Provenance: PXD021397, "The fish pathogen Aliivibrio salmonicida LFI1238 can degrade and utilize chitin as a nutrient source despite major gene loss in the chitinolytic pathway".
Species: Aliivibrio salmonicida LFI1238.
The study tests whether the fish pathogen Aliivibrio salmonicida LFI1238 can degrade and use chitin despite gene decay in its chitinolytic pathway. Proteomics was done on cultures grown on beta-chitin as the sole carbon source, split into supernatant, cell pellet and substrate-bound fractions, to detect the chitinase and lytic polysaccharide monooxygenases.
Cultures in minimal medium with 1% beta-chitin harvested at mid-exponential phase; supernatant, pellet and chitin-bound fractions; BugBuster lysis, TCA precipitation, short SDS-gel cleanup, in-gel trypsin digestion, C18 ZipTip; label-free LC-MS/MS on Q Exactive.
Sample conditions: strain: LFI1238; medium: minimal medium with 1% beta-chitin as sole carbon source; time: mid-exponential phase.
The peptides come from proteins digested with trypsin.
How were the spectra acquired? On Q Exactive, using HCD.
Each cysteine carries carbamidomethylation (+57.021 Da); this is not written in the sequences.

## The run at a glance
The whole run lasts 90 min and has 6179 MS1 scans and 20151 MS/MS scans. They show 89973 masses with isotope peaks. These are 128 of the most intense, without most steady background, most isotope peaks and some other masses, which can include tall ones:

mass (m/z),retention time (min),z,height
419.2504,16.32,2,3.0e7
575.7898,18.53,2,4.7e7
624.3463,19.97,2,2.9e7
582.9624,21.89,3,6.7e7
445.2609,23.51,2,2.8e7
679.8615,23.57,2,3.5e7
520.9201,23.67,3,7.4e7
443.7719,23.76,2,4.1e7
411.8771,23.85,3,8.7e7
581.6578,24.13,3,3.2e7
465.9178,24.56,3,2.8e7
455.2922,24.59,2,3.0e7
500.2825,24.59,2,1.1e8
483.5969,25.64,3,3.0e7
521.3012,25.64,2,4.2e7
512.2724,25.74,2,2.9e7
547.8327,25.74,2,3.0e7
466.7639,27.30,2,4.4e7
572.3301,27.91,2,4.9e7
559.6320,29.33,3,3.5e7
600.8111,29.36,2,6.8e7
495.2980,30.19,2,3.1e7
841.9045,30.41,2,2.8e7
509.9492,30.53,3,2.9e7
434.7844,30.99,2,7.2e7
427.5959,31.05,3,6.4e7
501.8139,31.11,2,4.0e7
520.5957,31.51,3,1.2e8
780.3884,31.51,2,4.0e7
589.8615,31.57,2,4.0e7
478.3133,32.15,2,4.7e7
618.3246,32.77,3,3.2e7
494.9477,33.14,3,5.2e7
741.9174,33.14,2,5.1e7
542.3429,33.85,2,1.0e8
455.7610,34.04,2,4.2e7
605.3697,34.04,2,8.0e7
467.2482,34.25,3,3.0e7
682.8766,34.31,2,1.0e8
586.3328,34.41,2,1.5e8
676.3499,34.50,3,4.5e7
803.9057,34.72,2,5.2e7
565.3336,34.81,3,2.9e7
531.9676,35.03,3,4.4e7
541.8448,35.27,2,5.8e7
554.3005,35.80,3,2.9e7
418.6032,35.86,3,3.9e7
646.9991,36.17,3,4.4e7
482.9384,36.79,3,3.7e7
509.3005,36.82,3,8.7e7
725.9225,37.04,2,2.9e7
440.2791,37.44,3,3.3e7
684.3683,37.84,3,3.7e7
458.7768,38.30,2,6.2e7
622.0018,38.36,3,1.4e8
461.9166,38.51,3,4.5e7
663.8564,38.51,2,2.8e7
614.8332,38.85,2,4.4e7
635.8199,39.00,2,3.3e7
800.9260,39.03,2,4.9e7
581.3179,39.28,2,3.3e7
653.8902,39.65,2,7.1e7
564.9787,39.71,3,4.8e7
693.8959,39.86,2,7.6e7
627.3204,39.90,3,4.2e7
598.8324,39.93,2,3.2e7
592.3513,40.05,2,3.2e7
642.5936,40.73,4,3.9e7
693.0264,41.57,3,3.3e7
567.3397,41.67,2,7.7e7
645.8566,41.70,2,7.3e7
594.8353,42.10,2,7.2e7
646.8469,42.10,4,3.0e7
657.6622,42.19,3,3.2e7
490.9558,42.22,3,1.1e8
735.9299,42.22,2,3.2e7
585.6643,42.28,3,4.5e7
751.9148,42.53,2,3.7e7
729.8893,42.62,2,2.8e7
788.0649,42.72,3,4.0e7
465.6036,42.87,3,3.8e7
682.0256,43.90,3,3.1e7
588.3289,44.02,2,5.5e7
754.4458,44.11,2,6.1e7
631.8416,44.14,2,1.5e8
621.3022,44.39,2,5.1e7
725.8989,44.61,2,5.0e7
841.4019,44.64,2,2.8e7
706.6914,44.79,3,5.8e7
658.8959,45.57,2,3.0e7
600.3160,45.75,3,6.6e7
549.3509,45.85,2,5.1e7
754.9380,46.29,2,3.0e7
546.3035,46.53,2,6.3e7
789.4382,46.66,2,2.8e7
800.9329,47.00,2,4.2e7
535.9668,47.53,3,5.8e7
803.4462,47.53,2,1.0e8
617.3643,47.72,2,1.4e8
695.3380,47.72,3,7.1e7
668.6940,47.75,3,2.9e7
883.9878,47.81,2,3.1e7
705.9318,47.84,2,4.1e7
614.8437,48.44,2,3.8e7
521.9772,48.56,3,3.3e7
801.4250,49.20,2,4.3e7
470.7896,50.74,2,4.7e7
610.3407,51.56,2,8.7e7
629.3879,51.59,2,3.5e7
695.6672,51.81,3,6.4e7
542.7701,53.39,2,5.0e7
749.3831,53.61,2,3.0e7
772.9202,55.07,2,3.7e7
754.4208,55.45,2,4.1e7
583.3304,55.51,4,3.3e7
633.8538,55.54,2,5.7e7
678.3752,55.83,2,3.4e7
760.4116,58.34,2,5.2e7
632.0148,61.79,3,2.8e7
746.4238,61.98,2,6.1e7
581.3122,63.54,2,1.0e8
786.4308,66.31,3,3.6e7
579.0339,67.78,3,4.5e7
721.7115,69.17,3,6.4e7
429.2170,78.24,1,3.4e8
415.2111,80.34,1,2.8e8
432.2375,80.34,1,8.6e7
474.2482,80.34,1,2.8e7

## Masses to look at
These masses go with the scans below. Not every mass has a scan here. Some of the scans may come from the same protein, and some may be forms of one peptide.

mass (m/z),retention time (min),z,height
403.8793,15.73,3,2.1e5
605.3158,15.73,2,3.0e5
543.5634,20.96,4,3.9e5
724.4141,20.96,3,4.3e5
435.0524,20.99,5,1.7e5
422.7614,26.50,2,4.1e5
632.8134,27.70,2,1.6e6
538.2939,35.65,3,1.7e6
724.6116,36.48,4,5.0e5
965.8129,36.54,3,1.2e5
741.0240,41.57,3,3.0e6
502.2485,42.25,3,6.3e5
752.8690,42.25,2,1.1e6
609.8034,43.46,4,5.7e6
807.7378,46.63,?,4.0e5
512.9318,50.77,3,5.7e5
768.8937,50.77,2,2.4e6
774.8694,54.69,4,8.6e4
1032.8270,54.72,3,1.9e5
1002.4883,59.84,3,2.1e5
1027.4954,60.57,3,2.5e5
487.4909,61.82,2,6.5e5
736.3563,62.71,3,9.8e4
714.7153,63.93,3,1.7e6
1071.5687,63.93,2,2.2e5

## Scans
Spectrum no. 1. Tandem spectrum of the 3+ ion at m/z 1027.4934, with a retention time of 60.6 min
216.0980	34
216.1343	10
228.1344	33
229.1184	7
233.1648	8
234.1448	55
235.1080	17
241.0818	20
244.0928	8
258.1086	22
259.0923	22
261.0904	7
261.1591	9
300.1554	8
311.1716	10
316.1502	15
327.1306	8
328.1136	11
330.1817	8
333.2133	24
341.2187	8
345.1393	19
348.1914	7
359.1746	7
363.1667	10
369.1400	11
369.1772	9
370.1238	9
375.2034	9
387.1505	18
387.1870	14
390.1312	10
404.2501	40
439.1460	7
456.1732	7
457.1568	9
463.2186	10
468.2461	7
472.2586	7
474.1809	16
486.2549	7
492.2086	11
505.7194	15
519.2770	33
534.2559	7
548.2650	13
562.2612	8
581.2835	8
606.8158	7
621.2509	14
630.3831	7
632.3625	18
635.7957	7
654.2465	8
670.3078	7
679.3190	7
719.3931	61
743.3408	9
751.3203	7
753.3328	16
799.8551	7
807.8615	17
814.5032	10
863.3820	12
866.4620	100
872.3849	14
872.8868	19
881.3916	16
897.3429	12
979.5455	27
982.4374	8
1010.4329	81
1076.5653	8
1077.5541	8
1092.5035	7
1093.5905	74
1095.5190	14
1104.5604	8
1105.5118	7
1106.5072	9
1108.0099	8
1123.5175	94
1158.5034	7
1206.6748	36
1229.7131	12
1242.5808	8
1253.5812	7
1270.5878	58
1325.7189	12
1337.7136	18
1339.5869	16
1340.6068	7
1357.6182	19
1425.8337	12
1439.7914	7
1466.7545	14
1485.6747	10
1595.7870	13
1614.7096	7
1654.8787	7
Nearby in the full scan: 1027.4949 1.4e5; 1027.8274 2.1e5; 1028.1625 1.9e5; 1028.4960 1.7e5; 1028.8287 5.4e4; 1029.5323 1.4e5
Candidates:
- LGWSHGDQEIFSQEEMINLFSLDAVSK (confidence 99%)
Source protein: Glutamate--tRNA ligase (gltX, B6EJQ3)
Fragment ions:
216.0980 int SQ
216.1343 y2-18
228.1344 int IN
229.1184 int LD
233.1648 int IF-28
234.1448 y2
235.1080 int FS
241.0818 int EE-18
244.0928 int DQ
258.1086 int QE
259.0923 int EE
261.0904 int EM
261.1591 int IF
300.1554 int LDA
316.1502 int SLD
327.1306 int SQE-18
330.1817 int IFS-18
333.2133 y3
341.2187 int INL
345.1393 int SQE
348.1914 int IFS
359.1746 int MIN
363.1667 int FSQ
369.1400 int QEE-18
375.2034 int NLF
387.1505 int QEE
387.1870 int SLDA
390.1312 int EEM
404.2501 y4
463.2186 int FSLD
472.2586 int MINL
474.1809 int SQEE
492.2086 int FSQE
505.7194 b9^2
519.2770 y5
562.2612 b10^2
581.2835 b5
632.3625 y6
635.7957 b11^2
670.3078 b12-18^2
679.3190 b12^2
719.3931 y7
743.3408 b13^2
753.3328 b7
807.8615 b14^2
863.3820 b8-18
866.4620 y8
872.3849 b15^2
872.8868 b15^2+i
881.3916 b8
979.5455 y9
982.4374 a9
1010.4329 b9
1076.5653 y10-17
1093.5905 y10
1095.5190 a10
1105.5118 b10-18
1106.5072 b10-18+i
1108.0099 b19^2
1123.5175 b10
1206.6748 y11
1270.5878 b11
1337.7136 y12
1357.6182 b12
1466.7545 y13
1485.6747 b13
1595.7870 y14
1614.7096 b14

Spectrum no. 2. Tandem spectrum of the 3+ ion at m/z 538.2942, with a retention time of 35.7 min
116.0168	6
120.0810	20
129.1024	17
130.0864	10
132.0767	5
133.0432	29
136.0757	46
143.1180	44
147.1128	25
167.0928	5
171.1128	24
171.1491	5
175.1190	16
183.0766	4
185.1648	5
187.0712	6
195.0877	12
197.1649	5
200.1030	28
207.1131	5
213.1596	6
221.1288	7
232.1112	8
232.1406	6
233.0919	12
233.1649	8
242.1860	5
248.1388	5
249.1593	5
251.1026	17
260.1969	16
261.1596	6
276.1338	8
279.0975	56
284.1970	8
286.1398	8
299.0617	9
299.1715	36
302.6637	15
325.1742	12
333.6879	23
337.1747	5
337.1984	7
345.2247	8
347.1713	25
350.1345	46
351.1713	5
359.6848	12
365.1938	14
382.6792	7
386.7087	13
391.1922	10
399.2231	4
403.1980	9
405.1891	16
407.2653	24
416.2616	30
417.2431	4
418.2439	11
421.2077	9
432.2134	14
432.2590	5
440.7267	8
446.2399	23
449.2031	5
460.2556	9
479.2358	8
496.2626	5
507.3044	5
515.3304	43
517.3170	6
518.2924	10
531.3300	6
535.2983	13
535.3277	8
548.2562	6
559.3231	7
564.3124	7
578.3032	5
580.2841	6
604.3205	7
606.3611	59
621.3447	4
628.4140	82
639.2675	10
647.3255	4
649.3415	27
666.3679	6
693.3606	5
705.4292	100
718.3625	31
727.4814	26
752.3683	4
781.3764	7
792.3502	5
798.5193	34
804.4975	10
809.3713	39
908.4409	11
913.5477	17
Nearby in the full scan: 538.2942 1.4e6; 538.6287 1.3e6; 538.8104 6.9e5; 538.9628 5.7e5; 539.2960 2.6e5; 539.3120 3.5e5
Candidates:
- AVGHGLNCVVAQFIK (confidence 99%)
Source protein: Corrinoid adenosyltransferase (btuR, B6EIY9)
Fragment ions:
120.0810 immonium F
129.1024 y1-18
130.0864 y1-17
133.0432 immonium C(cam)
143.1180 a2
147.1128 y1
171.1128 b2
242.1860 y2-18
260.1969 y2
299.1715 int VAQ
325.1742 b7^2
337.1984 a4
347.1713 int AQF
365.1938 b4
405.1891 b8^2
407.2653 y3
446.2399 int VAQF
460.2556 int AQFI
507.3044 a6
517.3170 y4-18
518.2924 y4-17
535.2983 b6
535.3277 y4
606.3611 y5
621.3447 a7
649.3415 b7
705.4292 y6
781.3764 a8
792.3502 b8-17
804.4975 y7
809.3713 b8
908.4409 b9

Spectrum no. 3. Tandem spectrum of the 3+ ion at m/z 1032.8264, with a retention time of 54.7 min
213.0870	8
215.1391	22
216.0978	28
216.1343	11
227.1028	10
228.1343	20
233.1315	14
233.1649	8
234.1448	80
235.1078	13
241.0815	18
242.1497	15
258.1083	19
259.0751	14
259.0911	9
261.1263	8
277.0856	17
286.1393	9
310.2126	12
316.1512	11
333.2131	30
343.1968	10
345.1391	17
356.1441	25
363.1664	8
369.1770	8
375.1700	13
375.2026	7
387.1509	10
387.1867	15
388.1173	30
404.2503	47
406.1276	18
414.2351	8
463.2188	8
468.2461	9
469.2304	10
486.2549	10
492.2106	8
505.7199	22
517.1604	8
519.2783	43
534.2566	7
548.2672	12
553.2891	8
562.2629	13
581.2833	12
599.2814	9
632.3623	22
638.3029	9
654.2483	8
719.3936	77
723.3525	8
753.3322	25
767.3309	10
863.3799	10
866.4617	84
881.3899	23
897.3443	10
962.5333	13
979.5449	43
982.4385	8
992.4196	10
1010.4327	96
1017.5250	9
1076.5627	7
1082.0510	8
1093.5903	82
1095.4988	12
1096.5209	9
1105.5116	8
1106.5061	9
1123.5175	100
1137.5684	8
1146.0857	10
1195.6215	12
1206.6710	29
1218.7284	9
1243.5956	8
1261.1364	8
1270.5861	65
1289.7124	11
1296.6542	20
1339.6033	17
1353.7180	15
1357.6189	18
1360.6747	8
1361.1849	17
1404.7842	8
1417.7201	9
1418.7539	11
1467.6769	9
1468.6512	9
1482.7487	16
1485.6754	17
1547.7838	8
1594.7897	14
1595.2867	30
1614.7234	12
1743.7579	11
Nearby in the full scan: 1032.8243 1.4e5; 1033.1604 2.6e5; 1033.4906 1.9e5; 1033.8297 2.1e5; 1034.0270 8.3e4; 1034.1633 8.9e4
Against scan 1, this peptide measures about 16.00 Da heavier. The peaks in common include that scan's y4, y5, y6, y7, y8, y9, y10 and y11. Moved by the same mass: scan 1's y12 to 1353.7180, y13 to 1482.7487.
Candidates:
- LGWSHGDQEIFSQEEM[+15.9949]INLFSLDAVSK (confidence 99%)
Source protein: Glutamate--tRNA ligase (gltX, B6EJQ3)
Fragment ions:
216.0978 int SQ
216.1343 y2-18
228.1343 int IN
233.1315 int M[+15.9949]I-28
234.1448 y2
235.1078 int FS
241.0815 int EE-18
258.1083 int QE
259.0751 int EM[+15.9949]-18
259.0911 int EE
261.1263 int M[+15.9949]I
277.0856 int EM[+15.9949]
286.1393 int DAV
316.1512 int SLD
333.2131 y3
345.1391 int SQE
363.1664 int FSQ
375.1700 int M[+15.9949]IN
375.2026 int NLF
387.1509 int QEE
387.1867 int SLDA
388.1173 int EEM[+15.9949]-18
404.2503 y4
406.1276 int EEM[+15.9949]
463.2188 int FSLD
492.2106 int FSQE
505.7199 b9^2
519.2783 y5
553.2891 a5
562.2629 b10^2
581.2833 b5
632.3623 y6
638.3029 b6
719.3936 y7
753.3322 b7
863.3799 b8-18
866.4617 y8
881.3899 b8
979.5449 y9
982.4385 a9
992.4196 b9-18
1010.4327 b9
1076.5627 y10-17
1093.5903 y10
1105.5116 b10-18
1106.5061 b10-18+i
1123.5175 b10
1206.6710 y11
1270.5861 b11
1289.7124 y12-64
1339.6033 b12-18
1353.7180 y12
1357.6189 b12
1418.7539 y13-64
1467.6769 b13-18
1468.6512 b13-17
1482.7487 y13
1485.6754 b13
1614.7234 b14
1743.7579 b15

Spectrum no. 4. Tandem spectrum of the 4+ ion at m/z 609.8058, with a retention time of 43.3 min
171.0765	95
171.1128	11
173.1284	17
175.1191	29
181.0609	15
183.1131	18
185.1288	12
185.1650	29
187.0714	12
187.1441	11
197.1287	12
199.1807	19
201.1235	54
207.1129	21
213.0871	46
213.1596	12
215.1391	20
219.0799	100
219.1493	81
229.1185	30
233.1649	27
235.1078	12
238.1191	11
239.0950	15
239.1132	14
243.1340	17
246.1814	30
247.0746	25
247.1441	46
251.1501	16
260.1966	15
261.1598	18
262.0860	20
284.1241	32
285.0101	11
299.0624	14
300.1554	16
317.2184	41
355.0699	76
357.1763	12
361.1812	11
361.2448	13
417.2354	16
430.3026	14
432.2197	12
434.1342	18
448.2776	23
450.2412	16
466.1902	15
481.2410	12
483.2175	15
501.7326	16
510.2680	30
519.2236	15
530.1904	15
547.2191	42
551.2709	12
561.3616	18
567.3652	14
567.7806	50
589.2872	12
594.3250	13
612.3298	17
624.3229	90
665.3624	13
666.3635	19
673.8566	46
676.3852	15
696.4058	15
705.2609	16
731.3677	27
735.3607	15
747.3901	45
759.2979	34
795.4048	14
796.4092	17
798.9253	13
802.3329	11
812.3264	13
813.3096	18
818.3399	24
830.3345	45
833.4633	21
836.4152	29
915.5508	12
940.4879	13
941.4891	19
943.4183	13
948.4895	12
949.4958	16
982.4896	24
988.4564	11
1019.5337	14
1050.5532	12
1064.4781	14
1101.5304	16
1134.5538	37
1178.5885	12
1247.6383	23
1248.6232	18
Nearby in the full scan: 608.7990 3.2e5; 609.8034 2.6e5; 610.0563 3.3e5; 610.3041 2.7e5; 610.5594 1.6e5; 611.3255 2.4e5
Candidates: none found

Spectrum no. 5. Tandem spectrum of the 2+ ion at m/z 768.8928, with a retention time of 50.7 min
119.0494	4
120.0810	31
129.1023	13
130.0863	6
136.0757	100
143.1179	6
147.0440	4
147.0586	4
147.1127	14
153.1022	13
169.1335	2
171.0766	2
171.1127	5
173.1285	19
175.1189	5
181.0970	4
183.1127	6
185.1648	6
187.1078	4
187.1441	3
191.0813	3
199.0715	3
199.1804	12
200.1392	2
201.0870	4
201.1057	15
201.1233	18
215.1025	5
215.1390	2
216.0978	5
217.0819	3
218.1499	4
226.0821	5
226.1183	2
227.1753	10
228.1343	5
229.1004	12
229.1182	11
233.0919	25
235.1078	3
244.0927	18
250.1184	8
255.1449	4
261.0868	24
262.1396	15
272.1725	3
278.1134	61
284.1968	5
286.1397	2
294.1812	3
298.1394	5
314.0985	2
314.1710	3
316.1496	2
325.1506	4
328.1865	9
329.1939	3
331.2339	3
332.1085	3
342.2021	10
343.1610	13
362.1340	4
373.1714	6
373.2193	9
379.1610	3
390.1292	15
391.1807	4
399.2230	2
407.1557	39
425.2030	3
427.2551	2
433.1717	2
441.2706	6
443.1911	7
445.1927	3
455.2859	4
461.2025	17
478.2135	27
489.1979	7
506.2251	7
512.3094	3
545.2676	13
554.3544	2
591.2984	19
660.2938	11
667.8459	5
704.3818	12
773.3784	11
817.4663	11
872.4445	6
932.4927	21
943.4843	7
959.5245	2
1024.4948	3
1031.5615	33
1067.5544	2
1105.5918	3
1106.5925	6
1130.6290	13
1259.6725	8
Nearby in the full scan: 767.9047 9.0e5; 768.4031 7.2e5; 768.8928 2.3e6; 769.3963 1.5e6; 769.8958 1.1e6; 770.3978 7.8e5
Candidates:
- YNEVVDLLLSEDK (confidence 99%)
Source protein: Glutamate--tRNA ligase (gltX, B6EJQ3)
Fragment ions:
129.1023 y1-18
130.0863 y1-17
136.0757 immonium Y
147.1127 y1
173.1285 int LS-28
183.1127 int LS-18
187.1078 int VD-28
199.0715 int SE-18
199.1804 int LL-28
201.1233 int LS
215.1025 int VD
216.0978 int NE-28
217.0819 int SE
226.0821 int NE-18
227.1753 int LL
229.1182 int EV
244.0927 int NE
250.1184 a2
261.0868 b2-17
262.1396 y2
278.1134 b2
314.0985 int SED-18
314.1710 int VVD
325.1506 int NEV-18
328.1865 int EVV
332.1085 int SED
342.2021 int DLL
343.1610 int NEV
373.1714 y3-18
379.1610 a3
390.1292 b3-17
391.1807 y3
407.1557 b3
427.2551 int VVDL
441.2706 int VDLL
445.1927 int LSED
455.2859 int DLLL
478.2135 y4
489.1979 b4-17
506.2251 b4
591.2984 y5
704.3818 y6
817.4663 y7
932.4927 y8
1031.5615 y9
1130.6290 y10
1259.6725 y11

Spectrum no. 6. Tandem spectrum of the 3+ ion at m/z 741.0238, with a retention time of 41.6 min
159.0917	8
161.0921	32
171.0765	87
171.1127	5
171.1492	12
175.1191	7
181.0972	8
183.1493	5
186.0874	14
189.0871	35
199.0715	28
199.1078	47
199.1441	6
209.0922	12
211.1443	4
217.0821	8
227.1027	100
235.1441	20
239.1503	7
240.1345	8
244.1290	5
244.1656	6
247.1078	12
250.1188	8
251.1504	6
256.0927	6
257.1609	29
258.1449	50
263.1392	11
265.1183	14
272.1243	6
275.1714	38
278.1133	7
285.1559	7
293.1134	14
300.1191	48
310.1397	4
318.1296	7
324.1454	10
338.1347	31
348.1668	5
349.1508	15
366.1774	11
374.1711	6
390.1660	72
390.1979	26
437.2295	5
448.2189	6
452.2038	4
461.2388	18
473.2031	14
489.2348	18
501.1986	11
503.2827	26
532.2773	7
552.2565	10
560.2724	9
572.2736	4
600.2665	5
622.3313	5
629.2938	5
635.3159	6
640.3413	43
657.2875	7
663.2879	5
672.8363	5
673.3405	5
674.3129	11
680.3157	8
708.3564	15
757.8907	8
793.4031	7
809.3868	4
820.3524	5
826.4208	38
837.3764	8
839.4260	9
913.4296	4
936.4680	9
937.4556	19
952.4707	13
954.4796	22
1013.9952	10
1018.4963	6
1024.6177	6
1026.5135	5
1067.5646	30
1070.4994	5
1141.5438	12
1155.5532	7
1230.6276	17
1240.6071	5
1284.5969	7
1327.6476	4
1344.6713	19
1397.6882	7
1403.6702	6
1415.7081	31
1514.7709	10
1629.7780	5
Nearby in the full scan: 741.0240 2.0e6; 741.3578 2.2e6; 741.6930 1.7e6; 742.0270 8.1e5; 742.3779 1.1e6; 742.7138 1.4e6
Candidates:
- TSEPEYVANYLQWHLDQK (confidence 99%)
Source protein: Glutamate--tRNA ligase (gltX, B6EJQ3)
Fragment ions:
159.0917 immonium W
161.0921 a2
171.0765 b2-18
171.1127 int VA
186.0874 int AN
189.0871 b2
199.0715 int SE-18
199.1078 int EP-28
209.0922 int EP-18
217.0821 int SE
227.1027 int EP
235.1441 int YV-28
250.1188 int NY-28
251.1504 int HL
257.1609 y2-18
258.1449 y2-17
263.1392 int YV
265.1183 int EY-28
275.1714 y2
278.1133 int NY
285.1559 int VAN
293.1134 int EY
300.1191 b3-18
318.1296 b3
324.1454 int WH
349.1508 int ANY
366.1774 int HLD
390.1660 int PEY
390.1979 y3
437.2295 int WHL
448.2189 int YVAN
452.2038 int QWH
489.2348 int PEYV
503.2827 y4
552.2565 int WHLD
560.2724 int PEYVA
622.3313 y5-18
635.3159 y15^3
640.3413 y5
672.8363 y10^2
673.3405 y10^2+i
674.3129 int PEYVAN
708.3564 y11^2
757.8907 y12^2
809.3868 y6-17
826.4208 y6
839.4260 y13^2
936.4680 y7-18
937.4556 y7-17
952.4707 y15^2
954.4796 y7
1067.5646 y8
1230.6276 y9
1327.6476 y10-17
1344.6713 y10
1397.6882 y11-18
1415.7081 y11
1514.7709 y12

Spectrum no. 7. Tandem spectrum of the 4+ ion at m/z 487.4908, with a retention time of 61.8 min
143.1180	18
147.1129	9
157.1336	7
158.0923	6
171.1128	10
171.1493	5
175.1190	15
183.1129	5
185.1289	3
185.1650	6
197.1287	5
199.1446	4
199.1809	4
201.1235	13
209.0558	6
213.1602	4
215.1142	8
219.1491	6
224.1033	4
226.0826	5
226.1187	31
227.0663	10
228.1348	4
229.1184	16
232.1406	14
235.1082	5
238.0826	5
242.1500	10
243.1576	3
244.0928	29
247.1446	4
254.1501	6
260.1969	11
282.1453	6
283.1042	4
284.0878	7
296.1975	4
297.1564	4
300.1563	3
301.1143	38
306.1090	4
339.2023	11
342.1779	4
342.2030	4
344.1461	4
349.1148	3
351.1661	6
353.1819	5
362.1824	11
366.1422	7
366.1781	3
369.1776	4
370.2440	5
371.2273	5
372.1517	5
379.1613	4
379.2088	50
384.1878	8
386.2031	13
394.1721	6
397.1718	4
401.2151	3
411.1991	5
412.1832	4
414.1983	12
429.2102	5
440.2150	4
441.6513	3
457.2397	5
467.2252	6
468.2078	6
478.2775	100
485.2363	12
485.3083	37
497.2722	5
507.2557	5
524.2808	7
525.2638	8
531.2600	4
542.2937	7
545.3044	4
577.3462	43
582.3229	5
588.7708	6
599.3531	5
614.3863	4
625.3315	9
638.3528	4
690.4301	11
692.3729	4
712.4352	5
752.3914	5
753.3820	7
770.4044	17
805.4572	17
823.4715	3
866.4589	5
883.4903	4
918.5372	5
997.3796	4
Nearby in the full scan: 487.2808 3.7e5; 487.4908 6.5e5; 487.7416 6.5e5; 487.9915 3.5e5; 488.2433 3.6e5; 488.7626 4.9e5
Candidates: none found
A peptide near this m/z would explain some peaks: LGGNSLLDLVVFGR (3+), giving b2 171.1128, y1 175.1190, b3 228.1348, y2 232.1406, b4 342.1779, y3 379.2088, b5 429.2102, y4 478.2775, b6 542.2937, y5 577.3462, y6 690.4301, b8 770.4044, y7 805.4572, b9 883.4903, y8 918.5372

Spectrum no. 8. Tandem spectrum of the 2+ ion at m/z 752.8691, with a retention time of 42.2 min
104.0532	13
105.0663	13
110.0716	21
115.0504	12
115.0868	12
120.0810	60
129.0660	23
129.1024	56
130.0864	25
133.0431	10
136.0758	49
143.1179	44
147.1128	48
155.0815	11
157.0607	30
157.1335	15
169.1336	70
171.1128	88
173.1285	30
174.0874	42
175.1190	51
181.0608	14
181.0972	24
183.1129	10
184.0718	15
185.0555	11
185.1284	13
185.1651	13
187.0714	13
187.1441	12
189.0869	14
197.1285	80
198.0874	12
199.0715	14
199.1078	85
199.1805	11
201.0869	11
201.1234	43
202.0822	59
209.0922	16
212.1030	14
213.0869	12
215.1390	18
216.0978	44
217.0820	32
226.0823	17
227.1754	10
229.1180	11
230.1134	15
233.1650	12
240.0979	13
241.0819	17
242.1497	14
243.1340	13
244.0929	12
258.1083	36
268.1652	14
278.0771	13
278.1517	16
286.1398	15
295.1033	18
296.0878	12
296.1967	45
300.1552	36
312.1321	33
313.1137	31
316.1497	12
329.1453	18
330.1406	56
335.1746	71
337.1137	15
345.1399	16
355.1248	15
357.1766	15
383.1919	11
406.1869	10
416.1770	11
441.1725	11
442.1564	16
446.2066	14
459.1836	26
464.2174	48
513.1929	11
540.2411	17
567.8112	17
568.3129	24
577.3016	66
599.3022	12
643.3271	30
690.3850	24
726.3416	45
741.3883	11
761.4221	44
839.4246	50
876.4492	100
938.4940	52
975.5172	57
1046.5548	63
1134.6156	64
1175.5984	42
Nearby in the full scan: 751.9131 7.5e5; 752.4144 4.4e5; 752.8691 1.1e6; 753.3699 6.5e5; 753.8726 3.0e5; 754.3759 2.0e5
Candidates:
- NSQEAVDAILEGMK (confidence 99%)
Source protein: Glutamate--tRNA ligase (gltX, B6EJQ3)
Fragment ions:
104.0532 immonium M
129.1024 y1-18
130.0864 y1-17
147.1128 y1
174.0874 a2
184.0718 b2-18
185.0555 b2-17
202.0822 b2
278.1517 y2
286.1398 int AVD
300.1552 int EAV
312.1321 b3-18
313.1137 b3-17
329.1453 int QEA
330.1406 b3
335.1746 y3
345.1399 int SQE
357.1766 int AVDA
416.1770 int SQEA
441.1725 b4-18
442.1564 b4-17
446.2066 y4-18
459.1836 b4
464.2174 y4
513.1929 b5-17
577.3016 y5
643.3271 y12-18^2
690.3850 y6
761.4221 y7
876.4492 y8
975.5172 y9
1046.5548 y10
1175.5984 y11
Probable second peptide in the scan: GLPTPVVISVYSDR (2+), giving b2 171.1128, y1 175.1190, b3 268.1652, y4 540.2411, y6 726.3416, y7 839.4246, y8 938.4940, y10 1134.6156

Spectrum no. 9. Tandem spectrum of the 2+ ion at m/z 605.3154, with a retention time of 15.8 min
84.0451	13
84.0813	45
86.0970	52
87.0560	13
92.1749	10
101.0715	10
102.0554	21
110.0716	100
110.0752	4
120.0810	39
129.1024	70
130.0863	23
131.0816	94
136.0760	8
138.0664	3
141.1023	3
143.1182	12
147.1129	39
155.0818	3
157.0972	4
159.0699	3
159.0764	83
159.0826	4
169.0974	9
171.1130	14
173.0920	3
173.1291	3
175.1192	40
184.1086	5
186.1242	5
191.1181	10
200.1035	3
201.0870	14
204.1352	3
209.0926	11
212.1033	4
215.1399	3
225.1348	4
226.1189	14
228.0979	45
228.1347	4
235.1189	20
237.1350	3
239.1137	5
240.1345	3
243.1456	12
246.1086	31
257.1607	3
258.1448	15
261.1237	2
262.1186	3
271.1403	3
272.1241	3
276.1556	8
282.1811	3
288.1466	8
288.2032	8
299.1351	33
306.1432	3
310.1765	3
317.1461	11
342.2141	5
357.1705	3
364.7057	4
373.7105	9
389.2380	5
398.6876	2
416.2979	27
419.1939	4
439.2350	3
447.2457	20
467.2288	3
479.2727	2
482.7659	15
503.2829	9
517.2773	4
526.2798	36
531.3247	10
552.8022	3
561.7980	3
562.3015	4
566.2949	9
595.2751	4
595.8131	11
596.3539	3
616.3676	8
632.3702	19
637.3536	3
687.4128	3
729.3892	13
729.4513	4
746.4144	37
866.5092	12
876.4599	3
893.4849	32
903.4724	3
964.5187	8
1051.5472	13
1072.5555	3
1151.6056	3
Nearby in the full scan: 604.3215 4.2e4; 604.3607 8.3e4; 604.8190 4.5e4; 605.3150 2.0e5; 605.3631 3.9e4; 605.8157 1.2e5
Candidates:
- SASAFNTDKLR (confidence 99%)
Source protein: Glutamate--tRNA ligase (gltX, B6EJQ3)
Fragment ions:
84.0813 immonium K-17
86.0970 immonium L/I
87.0560 immonium N
120.0810 immonium F
131.0816 a2
159.0764 b2
175.1192 y1
228.0979 b3-18
246.1086 b3
262.1186 int FN
288.2032 y2
299.1351 b4-18
306.1432 int SAF
317.1461 b4
364.7057 y6-18^2
373.7105 y6^2
416.2979 y3
447.2457 y7^2
482.7659 y8^2
517.2773 y9-18^2
526.2798 y9^2
531.3247 y4
561.7980 y10^2
632.3702 y5
729.3892 y6-17
746.4144 y6
876.4599 y7-17
893.4849 y7
964.5187 y8
1051.5472 y9
Probable second peptide in the scan: NKVHIINLEK (2+), giving y1 147.1129, b2 243.1456, y2 276.1556, b3 342.2141, y3 389.2380, b4 479.2727, y4 503.2829, y5 616.3676, y6 729.4513, y7 866.5092

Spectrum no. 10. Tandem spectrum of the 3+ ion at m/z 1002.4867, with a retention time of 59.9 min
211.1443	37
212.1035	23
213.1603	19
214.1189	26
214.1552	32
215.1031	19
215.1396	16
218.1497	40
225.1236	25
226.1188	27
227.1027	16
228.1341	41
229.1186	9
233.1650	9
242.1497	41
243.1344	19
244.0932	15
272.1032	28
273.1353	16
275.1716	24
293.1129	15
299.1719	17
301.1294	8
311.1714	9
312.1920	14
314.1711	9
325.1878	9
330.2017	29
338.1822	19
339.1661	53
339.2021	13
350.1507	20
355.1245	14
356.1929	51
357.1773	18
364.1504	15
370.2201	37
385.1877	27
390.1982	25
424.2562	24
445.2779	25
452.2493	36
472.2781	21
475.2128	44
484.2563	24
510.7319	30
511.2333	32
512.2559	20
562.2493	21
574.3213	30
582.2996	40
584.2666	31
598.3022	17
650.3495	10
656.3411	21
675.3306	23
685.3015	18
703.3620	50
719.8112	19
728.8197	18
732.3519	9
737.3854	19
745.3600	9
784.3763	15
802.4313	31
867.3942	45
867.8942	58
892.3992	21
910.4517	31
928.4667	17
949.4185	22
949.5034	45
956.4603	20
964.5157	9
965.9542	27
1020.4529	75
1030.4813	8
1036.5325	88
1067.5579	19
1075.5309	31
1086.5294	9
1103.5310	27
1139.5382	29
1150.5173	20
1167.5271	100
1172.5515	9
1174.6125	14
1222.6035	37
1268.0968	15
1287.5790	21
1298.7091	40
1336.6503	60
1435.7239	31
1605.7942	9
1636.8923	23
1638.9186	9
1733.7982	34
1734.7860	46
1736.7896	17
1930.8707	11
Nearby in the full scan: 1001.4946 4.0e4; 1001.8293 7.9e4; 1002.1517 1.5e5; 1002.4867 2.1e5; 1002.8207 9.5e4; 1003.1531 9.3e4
Candidates:
- Q[+0.9840]INIYEALGAPVPMFAHCAMILGDDGAK picked at isotope +2 (confidence 80%)
Source protein: Glutamate--tRNA ligase (gltX, B6EJQ3), if the peptide is right
Fragment ions:
215.1396 a2
218.1497 y2
225.1236 b2-18
243.1344 b2
275.1716 y3
339.1661 b3-18
357.1773 b3
390.1982 y4
452.2493 b4-18
562.2493 y6
675.3306 y7
867.3942 y16^2
867.8942 y16^2+i
1150.5173 y11
1287.5790 y12

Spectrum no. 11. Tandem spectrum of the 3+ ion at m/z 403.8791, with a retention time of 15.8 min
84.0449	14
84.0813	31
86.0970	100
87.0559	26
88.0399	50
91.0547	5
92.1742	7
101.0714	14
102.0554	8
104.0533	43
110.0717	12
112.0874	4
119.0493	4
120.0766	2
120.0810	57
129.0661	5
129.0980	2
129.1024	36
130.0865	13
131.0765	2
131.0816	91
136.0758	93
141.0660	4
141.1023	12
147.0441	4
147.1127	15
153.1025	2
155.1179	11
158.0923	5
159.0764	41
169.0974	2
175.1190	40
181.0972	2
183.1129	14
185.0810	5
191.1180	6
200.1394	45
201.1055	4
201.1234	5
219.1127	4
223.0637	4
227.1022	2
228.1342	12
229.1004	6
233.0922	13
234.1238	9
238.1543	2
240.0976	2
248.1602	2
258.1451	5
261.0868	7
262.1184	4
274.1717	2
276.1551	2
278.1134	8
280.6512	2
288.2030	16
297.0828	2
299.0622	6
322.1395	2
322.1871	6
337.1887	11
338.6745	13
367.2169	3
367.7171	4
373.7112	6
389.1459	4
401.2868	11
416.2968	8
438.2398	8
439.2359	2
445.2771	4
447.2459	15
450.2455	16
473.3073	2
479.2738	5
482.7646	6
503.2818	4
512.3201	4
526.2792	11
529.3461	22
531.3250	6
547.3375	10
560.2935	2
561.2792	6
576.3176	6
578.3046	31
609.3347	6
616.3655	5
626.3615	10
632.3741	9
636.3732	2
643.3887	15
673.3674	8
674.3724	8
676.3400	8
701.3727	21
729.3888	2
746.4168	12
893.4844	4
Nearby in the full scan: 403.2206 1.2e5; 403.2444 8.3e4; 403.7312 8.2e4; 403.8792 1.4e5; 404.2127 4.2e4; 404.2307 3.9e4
The same neutral mass as scan 9, in a different charge state and at about the same time. Shared peaks include scan 9's y4, y5, y6, y6^2, y7, y7^2, y8^2 and y9^2.
Candidates:
- SASAFNTDKLR (confidence 99%)
Source protein: Glutamate--tRNA ligase (gltX, B6EJQ3)
Fragment ions:
84.0813 immonium K-17
86.0970 immonium L/I
87.0559 immonium N
88.0399 immonium D
112.0874 immonium R-17
120.0810 immonium F
131.0816 a2
141.0660 b2-18
158.0923 y1-17
159.0764 b2
175.1190 y1
200.1394 y3-17^2
288.2030 y2
373.7112 y6^2
416.2968 y3
438.2398 y7-18^2
447.2459 y7^2
482.7646 y8^2
526.2792 y9^2
531.3250 y4
632.3741 y5
729.3888 y6-17
746.4168 y6
893.4844 y7

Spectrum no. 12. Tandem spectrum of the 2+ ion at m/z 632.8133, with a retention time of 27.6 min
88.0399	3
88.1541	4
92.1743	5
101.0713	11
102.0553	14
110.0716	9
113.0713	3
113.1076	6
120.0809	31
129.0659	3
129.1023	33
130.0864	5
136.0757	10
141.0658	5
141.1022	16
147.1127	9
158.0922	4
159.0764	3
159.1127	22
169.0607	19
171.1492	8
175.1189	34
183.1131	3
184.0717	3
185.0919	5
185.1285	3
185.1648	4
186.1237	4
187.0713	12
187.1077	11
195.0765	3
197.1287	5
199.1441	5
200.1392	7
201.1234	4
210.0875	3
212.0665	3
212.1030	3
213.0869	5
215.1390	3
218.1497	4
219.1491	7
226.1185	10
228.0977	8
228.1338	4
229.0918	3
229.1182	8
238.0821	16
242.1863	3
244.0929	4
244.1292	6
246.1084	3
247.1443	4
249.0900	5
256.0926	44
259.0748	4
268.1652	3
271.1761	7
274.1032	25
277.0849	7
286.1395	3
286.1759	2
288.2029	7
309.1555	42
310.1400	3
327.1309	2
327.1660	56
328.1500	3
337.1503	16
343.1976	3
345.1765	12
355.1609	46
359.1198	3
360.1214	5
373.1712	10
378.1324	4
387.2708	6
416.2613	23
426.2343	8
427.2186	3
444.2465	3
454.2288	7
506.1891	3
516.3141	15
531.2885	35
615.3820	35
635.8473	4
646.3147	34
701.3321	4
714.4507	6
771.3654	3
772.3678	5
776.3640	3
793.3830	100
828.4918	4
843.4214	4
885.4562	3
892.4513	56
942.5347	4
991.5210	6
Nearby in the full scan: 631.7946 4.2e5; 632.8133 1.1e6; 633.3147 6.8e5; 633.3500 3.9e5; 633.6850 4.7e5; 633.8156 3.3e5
Candidates:
- EGSVVFDDQIR (confidence 99%)
Source protein: Glutamate--tRNA ligase (gltX, B6EJQ3)
Fragment ions:
88.0399 immonium D
101.0713 immonium Q
102.0553 a1
120.0809 immonium F
158.0922 y1-17
159.0764 a2
159.1127 int SV-28
169.0607 b2-18
171.1492 int VV-28
175.1189 y1
187.0713 b2
187.1077 int SV
199.1441 int VV
219.1491 int VF-28
226.1185 int GSV-18
244.0929 int DQ
244.1292 int GSV
246.1084 a3
247.1443 int VF
256.0926 b3-18
268.1652 int SVV-18
271.1761 y2-17
274.1032 b3
286.1759 int SVV
288.2029 y2
343.1976 int GSVV
345.1765 a4
355.1609 b4-18
359.1198 int DDQ
373.1712 b4
378.1324 int FDD
416.2613 y3
454.2288 b5-18
506.1891 int FDDQ
531.2885 y4
646.3147 y5
776.3640 y6-17
793.3830 y6
892.4513 y7
991.5210 y8
Probable second peptide in the scan: LKEQSEQINNVVEVIR (3+), giving b2 242.1863, y3 387.2708, y4 516.3141, y5 615.3820, y6 714.4507, y7 828.4918, b7 843.4214, y8 942.5347

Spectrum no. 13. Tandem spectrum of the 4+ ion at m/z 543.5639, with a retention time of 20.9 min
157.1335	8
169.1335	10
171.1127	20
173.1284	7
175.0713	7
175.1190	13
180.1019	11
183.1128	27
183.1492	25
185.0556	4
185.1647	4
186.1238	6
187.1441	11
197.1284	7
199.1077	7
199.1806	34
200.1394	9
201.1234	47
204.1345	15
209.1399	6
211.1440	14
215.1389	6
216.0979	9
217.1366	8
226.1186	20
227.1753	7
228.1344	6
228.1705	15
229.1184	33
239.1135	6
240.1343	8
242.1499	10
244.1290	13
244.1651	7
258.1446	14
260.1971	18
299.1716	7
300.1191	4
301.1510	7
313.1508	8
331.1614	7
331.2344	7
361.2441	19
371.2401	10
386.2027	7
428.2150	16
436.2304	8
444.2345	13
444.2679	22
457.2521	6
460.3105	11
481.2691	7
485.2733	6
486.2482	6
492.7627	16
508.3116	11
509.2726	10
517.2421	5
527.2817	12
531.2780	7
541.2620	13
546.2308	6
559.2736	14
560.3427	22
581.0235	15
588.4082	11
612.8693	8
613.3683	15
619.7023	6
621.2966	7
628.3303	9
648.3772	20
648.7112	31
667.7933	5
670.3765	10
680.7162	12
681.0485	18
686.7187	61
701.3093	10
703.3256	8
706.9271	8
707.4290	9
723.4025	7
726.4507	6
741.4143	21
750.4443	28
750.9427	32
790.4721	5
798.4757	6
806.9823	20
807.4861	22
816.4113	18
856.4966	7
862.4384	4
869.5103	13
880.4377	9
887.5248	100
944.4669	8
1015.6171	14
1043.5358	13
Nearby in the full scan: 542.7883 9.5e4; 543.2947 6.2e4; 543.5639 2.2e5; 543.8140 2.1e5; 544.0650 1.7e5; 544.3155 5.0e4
Candidates:
- IDSDKLSGLQVKPSDKVTIK (confidence 99%)
Source protein: Exported protein (VSAL_II0288, B6EQR4)
Fragment ions:
201.1234 a2
229.1184 b2
240.1343 int LSG-18
258.1446 int LSG
260.1971 y2
299.1716 int GLQ
300.1191 int PSD
313.1508 int SDK-18
331.1614 int SDK
361.2441 y3
386.2027 int SGLQ
428.2150 int KPSD
444.2679 y8^2
460.3105 y4
508.3116 y9^2
527.2817 int PSDKV
531.2780 a5
541.2620 b5-18
559.2736 b5
581.0235 y16^3
588.4082 y5
612.8693 y11-18^2
613.3683 y11-17^2
628.3303 int PSDKVT
648.3772 y18^3
648.7112 y18^3+i
686.7187 y19^3
706.9271 y13^2
707.4290 y13^2+i
750.4443 y14^2
750.9427 y14^2+i
790.4721 y7
798.4757 y15-17^2
806.9823 y15^2
807.4861 y15^2+i
816.4113 b8
869.5103 y8-18
887.5248 y8
1015.6171 y9

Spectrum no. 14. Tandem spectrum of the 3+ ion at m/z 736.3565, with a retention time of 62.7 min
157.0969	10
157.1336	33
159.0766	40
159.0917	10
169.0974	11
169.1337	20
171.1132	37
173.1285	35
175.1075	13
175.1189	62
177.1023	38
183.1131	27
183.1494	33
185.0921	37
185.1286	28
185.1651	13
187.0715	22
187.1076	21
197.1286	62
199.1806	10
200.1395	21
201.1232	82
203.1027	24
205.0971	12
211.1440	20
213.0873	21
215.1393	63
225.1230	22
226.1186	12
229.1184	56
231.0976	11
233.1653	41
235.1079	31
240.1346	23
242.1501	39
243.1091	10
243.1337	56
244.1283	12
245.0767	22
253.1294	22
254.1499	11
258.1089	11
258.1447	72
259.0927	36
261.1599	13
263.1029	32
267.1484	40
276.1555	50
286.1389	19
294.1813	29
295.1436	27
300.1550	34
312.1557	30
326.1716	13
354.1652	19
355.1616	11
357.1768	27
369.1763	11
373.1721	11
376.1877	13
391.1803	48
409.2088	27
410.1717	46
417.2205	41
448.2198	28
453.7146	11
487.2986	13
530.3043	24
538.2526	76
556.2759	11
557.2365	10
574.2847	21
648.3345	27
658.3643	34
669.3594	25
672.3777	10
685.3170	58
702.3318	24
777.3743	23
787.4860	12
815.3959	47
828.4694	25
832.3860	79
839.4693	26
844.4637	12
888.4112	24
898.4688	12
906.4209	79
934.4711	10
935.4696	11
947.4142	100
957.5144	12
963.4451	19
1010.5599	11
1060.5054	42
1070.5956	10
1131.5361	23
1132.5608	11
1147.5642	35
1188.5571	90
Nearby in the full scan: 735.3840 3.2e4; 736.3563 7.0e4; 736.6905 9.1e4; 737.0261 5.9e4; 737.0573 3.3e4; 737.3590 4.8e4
Candidates:
- GFKDSLEEIGALDFFFDEK (confidence 99%)
Source protein: Flagellar Assembly Protein A N-terminal region domain-containing protein (VSAL_I1695, B6EMJ4)
Fragment ions:
177.1023 a2
205.0971 b2
242.1501 int IGA
258.1447 y2-18
276.1555 y2
300.1550 int EIG
357.1768 int GALD
373.1721 y3-18
376.1877 int LDF
391.1803 y3
410.1717 int DFF
448.2198 b4
453.7146 b8^2
538.2526 y4
557.2365 int DFFF
574.2847 b11^2
648.3345 b6
685.3170 y5
777.3743 b7
832.3860 y6
888.4112 b8-18
906.4209 b8
947.4142 y7
1060.5054 y8
1131.5361 y9
1147.5642 b11
1188.5571 y10

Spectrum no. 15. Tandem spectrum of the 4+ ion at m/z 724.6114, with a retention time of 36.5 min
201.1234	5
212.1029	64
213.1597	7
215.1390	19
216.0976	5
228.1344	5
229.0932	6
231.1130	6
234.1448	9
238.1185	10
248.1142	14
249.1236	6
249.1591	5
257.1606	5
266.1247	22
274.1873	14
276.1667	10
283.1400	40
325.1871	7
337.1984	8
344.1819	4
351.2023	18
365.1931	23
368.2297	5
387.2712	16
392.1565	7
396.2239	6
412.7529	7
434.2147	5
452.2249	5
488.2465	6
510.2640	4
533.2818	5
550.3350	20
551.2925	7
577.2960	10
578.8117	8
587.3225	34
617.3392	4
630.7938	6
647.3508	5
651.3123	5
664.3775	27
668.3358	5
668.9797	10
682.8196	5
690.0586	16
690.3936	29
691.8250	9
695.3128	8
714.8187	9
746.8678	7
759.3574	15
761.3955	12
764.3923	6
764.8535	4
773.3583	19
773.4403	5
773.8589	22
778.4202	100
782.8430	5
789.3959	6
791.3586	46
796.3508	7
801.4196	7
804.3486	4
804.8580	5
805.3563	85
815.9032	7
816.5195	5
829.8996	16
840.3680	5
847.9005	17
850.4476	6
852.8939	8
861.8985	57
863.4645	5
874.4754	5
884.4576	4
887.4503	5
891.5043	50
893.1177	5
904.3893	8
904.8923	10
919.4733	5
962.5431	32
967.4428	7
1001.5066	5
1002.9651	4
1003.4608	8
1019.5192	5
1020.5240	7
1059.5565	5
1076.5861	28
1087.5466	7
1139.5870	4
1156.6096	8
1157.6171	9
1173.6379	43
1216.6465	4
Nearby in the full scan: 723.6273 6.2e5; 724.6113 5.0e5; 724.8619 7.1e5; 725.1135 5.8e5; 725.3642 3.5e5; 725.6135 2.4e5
Candidates:
- HGAVSVM[+15.9949]QYRDEGYLPNALNNYLVR (confidence 99%)
Source protein: Glutamate--tRNA ligase (gltX, B6EJQ3)
Fragment ions:
212.1029 int PN
213.1597 int LV
228.1344 int LN
229.0932 int NN
248.1142 b3-18
257.1606 y2-17
266.1247 b3
274.1873 y2
283.1400 int PNA
325.1871 int LPN
337.1984 a4
365.1931 b4
387.2712 y3
392.1565 int NNY
396.2239 int LPNA
434.2147 b5-18
452.2249 b5
510.2640 int PNALN
533.2818 b6-18
550.3350 y4
551.2925 b6
578.8117 y10-17^2
587.3225 y10^2
630.7938 b11^2
647.3508 y5-17
664.3775 y5
668.9797 b18^3
695.3128 b12^2
714.8187 b13-18^2
761.3955 y6-17
778.4202 y6
796.3508 b14-18^2
805.3563 b14^2
852.8939 b15-18^2
861.8985 b15^2
874.4754 y7-17
891.5043 y7
962.5431 y8
967.4428 b17^2
1002.9651 b18^2
1003.4608 b18^2+i
1059.5565 y9-17
1076.5861 y9
1156.6096 y10-17
1157.6171 y10-17+i
1173.6379 y10
Probable second peptide in the scan: GLSGGTLVLYPDTR (2+), giving y2 276.1667, y4 488.2465, y5 651.3123, y6 764.3923, y7 863.4645

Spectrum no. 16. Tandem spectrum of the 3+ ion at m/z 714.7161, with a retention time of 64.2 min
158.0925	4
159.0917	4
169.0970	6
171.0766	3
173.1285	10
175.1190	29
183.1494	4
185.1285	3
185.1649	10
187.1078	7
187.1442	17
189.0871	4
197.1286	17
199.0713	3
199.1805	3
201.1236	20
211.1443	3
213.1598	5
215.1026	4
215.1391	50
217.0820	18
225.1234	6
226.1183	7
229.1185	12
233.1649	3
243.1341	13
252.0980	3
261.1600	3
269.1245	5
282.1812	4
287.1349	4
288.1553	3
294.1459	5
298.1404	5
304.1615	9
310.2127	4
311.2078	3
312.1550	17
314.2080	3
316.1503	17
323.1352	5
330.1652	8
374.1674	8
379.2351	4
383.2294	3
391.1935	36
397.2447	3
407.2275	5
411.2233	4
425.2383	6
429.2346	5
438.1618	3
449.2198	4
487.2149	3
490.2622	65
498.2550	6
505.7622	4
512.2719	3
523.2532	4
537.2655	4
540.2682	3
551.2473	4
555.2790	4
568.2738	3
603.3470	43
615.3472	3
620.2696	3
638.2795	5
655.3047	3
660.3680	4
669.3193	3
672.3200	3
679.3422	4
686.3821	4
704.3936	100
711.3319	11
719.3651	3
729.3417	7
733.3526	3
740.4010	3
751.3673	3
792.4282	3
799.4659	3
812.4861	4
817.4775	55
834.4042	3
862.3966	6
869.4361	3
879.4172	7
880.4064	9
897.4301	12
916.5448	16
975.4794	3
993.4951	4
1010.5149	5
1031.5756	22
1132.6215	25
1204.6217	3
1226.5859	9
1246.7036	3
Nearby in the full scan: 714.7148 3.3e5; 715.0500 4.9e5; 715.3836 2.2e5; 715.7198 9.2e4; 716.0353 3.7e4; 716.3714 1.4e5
Candidates:
- EISLDNGPAITDVITLVSER (confidence 99%)
Source protein: Glutamate--tRNA ligase (gltX, B6EJQ3)
Fragment ions:
158.0925 y1-17
169.0970 int PA
173.1285 int IS-28
175.1190 y1
185.1285 int AI
185.1649 int VI-28
187.1078 int VS
189.0871 int TD-28
199.0713 int TD-18
201.1236 int IS
213.1598 int VI
215.1026 int DV
215.1391 a2
217.0820 int TD
225.1234 b2-18
226.1183 int GPA
229.1185 int LD
243.1341 b2
269.1245 int NGP
282.1812 int PAI
287.1349 y2-17
298.1404 int SLD-18
304.1615 y2
312.1550 b3-18
314.2080 int ISL
316.1503 int SLD
330.1652 b3
374.1674 y3-17
383.2294 int PAIT
391.1935 y3
425.2383 b4-18
429.2346 int ISLD
490.2622 y4
498.2550 int PAITD
540.2682 b5-18
603.3470 y5
672.3200 b6
686.3821 y6-18
704.3936 y6
711.3319 b7-18
729.3417 b7
799.4659 y7-18
817.4775 y7
869.4361 a9
879.4172 b9-18
880.4064 b9-17
897.4301 b9
916.5448 y8
993.4951 b10-17
1010.5149 b10
1031.5756 y9
1132.6215 y10
1226.5859 b12

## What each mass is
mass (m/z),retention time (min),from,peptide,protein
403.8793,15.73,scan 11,SASAFNTDKLR,gltX
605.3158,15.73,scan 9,SASAFNTDKLR,gltX
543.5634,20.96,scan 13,IDSDKLSGLQVKPSDKVTIK,Exported protein (B6EQR4)
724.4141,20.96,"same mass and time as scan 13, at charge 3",IDSDKLSGLQVKPSDKVTIK,Exported protein (B6EQR4)
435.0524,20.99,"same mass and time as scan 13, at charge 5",IDSDKLSGLQVKPSDKVTIK,Exported protein (B6EQR4)
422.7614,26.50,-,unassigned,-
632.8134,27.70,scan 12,EGSVVFDDQIR,gltX
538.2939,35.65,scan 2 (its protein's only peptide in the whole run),AVGHGLNCVVAQFIK,btuR (rests on one peptide)
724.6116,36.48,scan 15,HGAVSVM[+15.9949]QYRDEGYLPNALNNYLVR,gltX
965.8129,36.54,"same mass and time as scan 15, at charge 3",HGAVSVM[+15.9949]QYRDEGYLPNALNNYLVR,gltX
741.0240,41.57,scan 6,TSEPEYVANYLQWHLDQK,gltX
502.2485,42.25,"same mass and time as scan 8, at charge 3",NSQEAVDAILEGMK,gltX
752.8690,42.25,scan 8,NSQEAVDAILEGMK,gltX
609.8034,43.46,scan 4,unassigned,-
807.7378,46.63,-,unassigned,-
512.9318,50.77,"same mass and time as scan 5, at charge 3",YNEVVDLLLSEDK,gltX
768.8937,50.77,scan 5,YNEVVDLLLSEDK,gltX
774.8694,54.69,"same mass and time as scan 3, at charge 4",LGWSHGDQEIFSQEEM[+15.9949]INLFSLDAVSK,gltX
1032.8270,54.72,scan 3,LGWSHGDQEIFSQEEM[+15.9949]INLFSLDAVSK,gltX
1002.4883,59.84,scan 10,Q[+0.9840]INIYEALGAPVPMFAHCAMILGDDGAK picked at isotope +2 (uncertain),"gltX, if the peptide is right"
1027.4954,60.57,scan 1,LGWSHGDQEIFSQEEMINLFSLDAVSK,gltX
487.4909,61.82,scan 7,unassigned,-
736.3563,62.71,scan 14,GFKDSLEEIGALDFFFDEK,Flagellar Assembly Protein A N-terminal region domain-containing protein (B6EMJ4)
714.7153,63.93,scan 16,EISLDNGPAITDVITLVSER,gltX
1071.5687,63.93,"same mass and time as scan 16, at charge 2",EISLDNGPAITDVITLVSER,gltX

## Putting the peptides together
- Scans 1, 3, 5, 6, 8, 9, 11, 12, 15 and 16: 8 peptides of Glutamate--tRNA ligase (gltX, B6EJQ3). These scans cover residues 49-62, 82-94, 150-160, 245-307 and 316-353 of its 474 residues. Scan 10 may belong here too.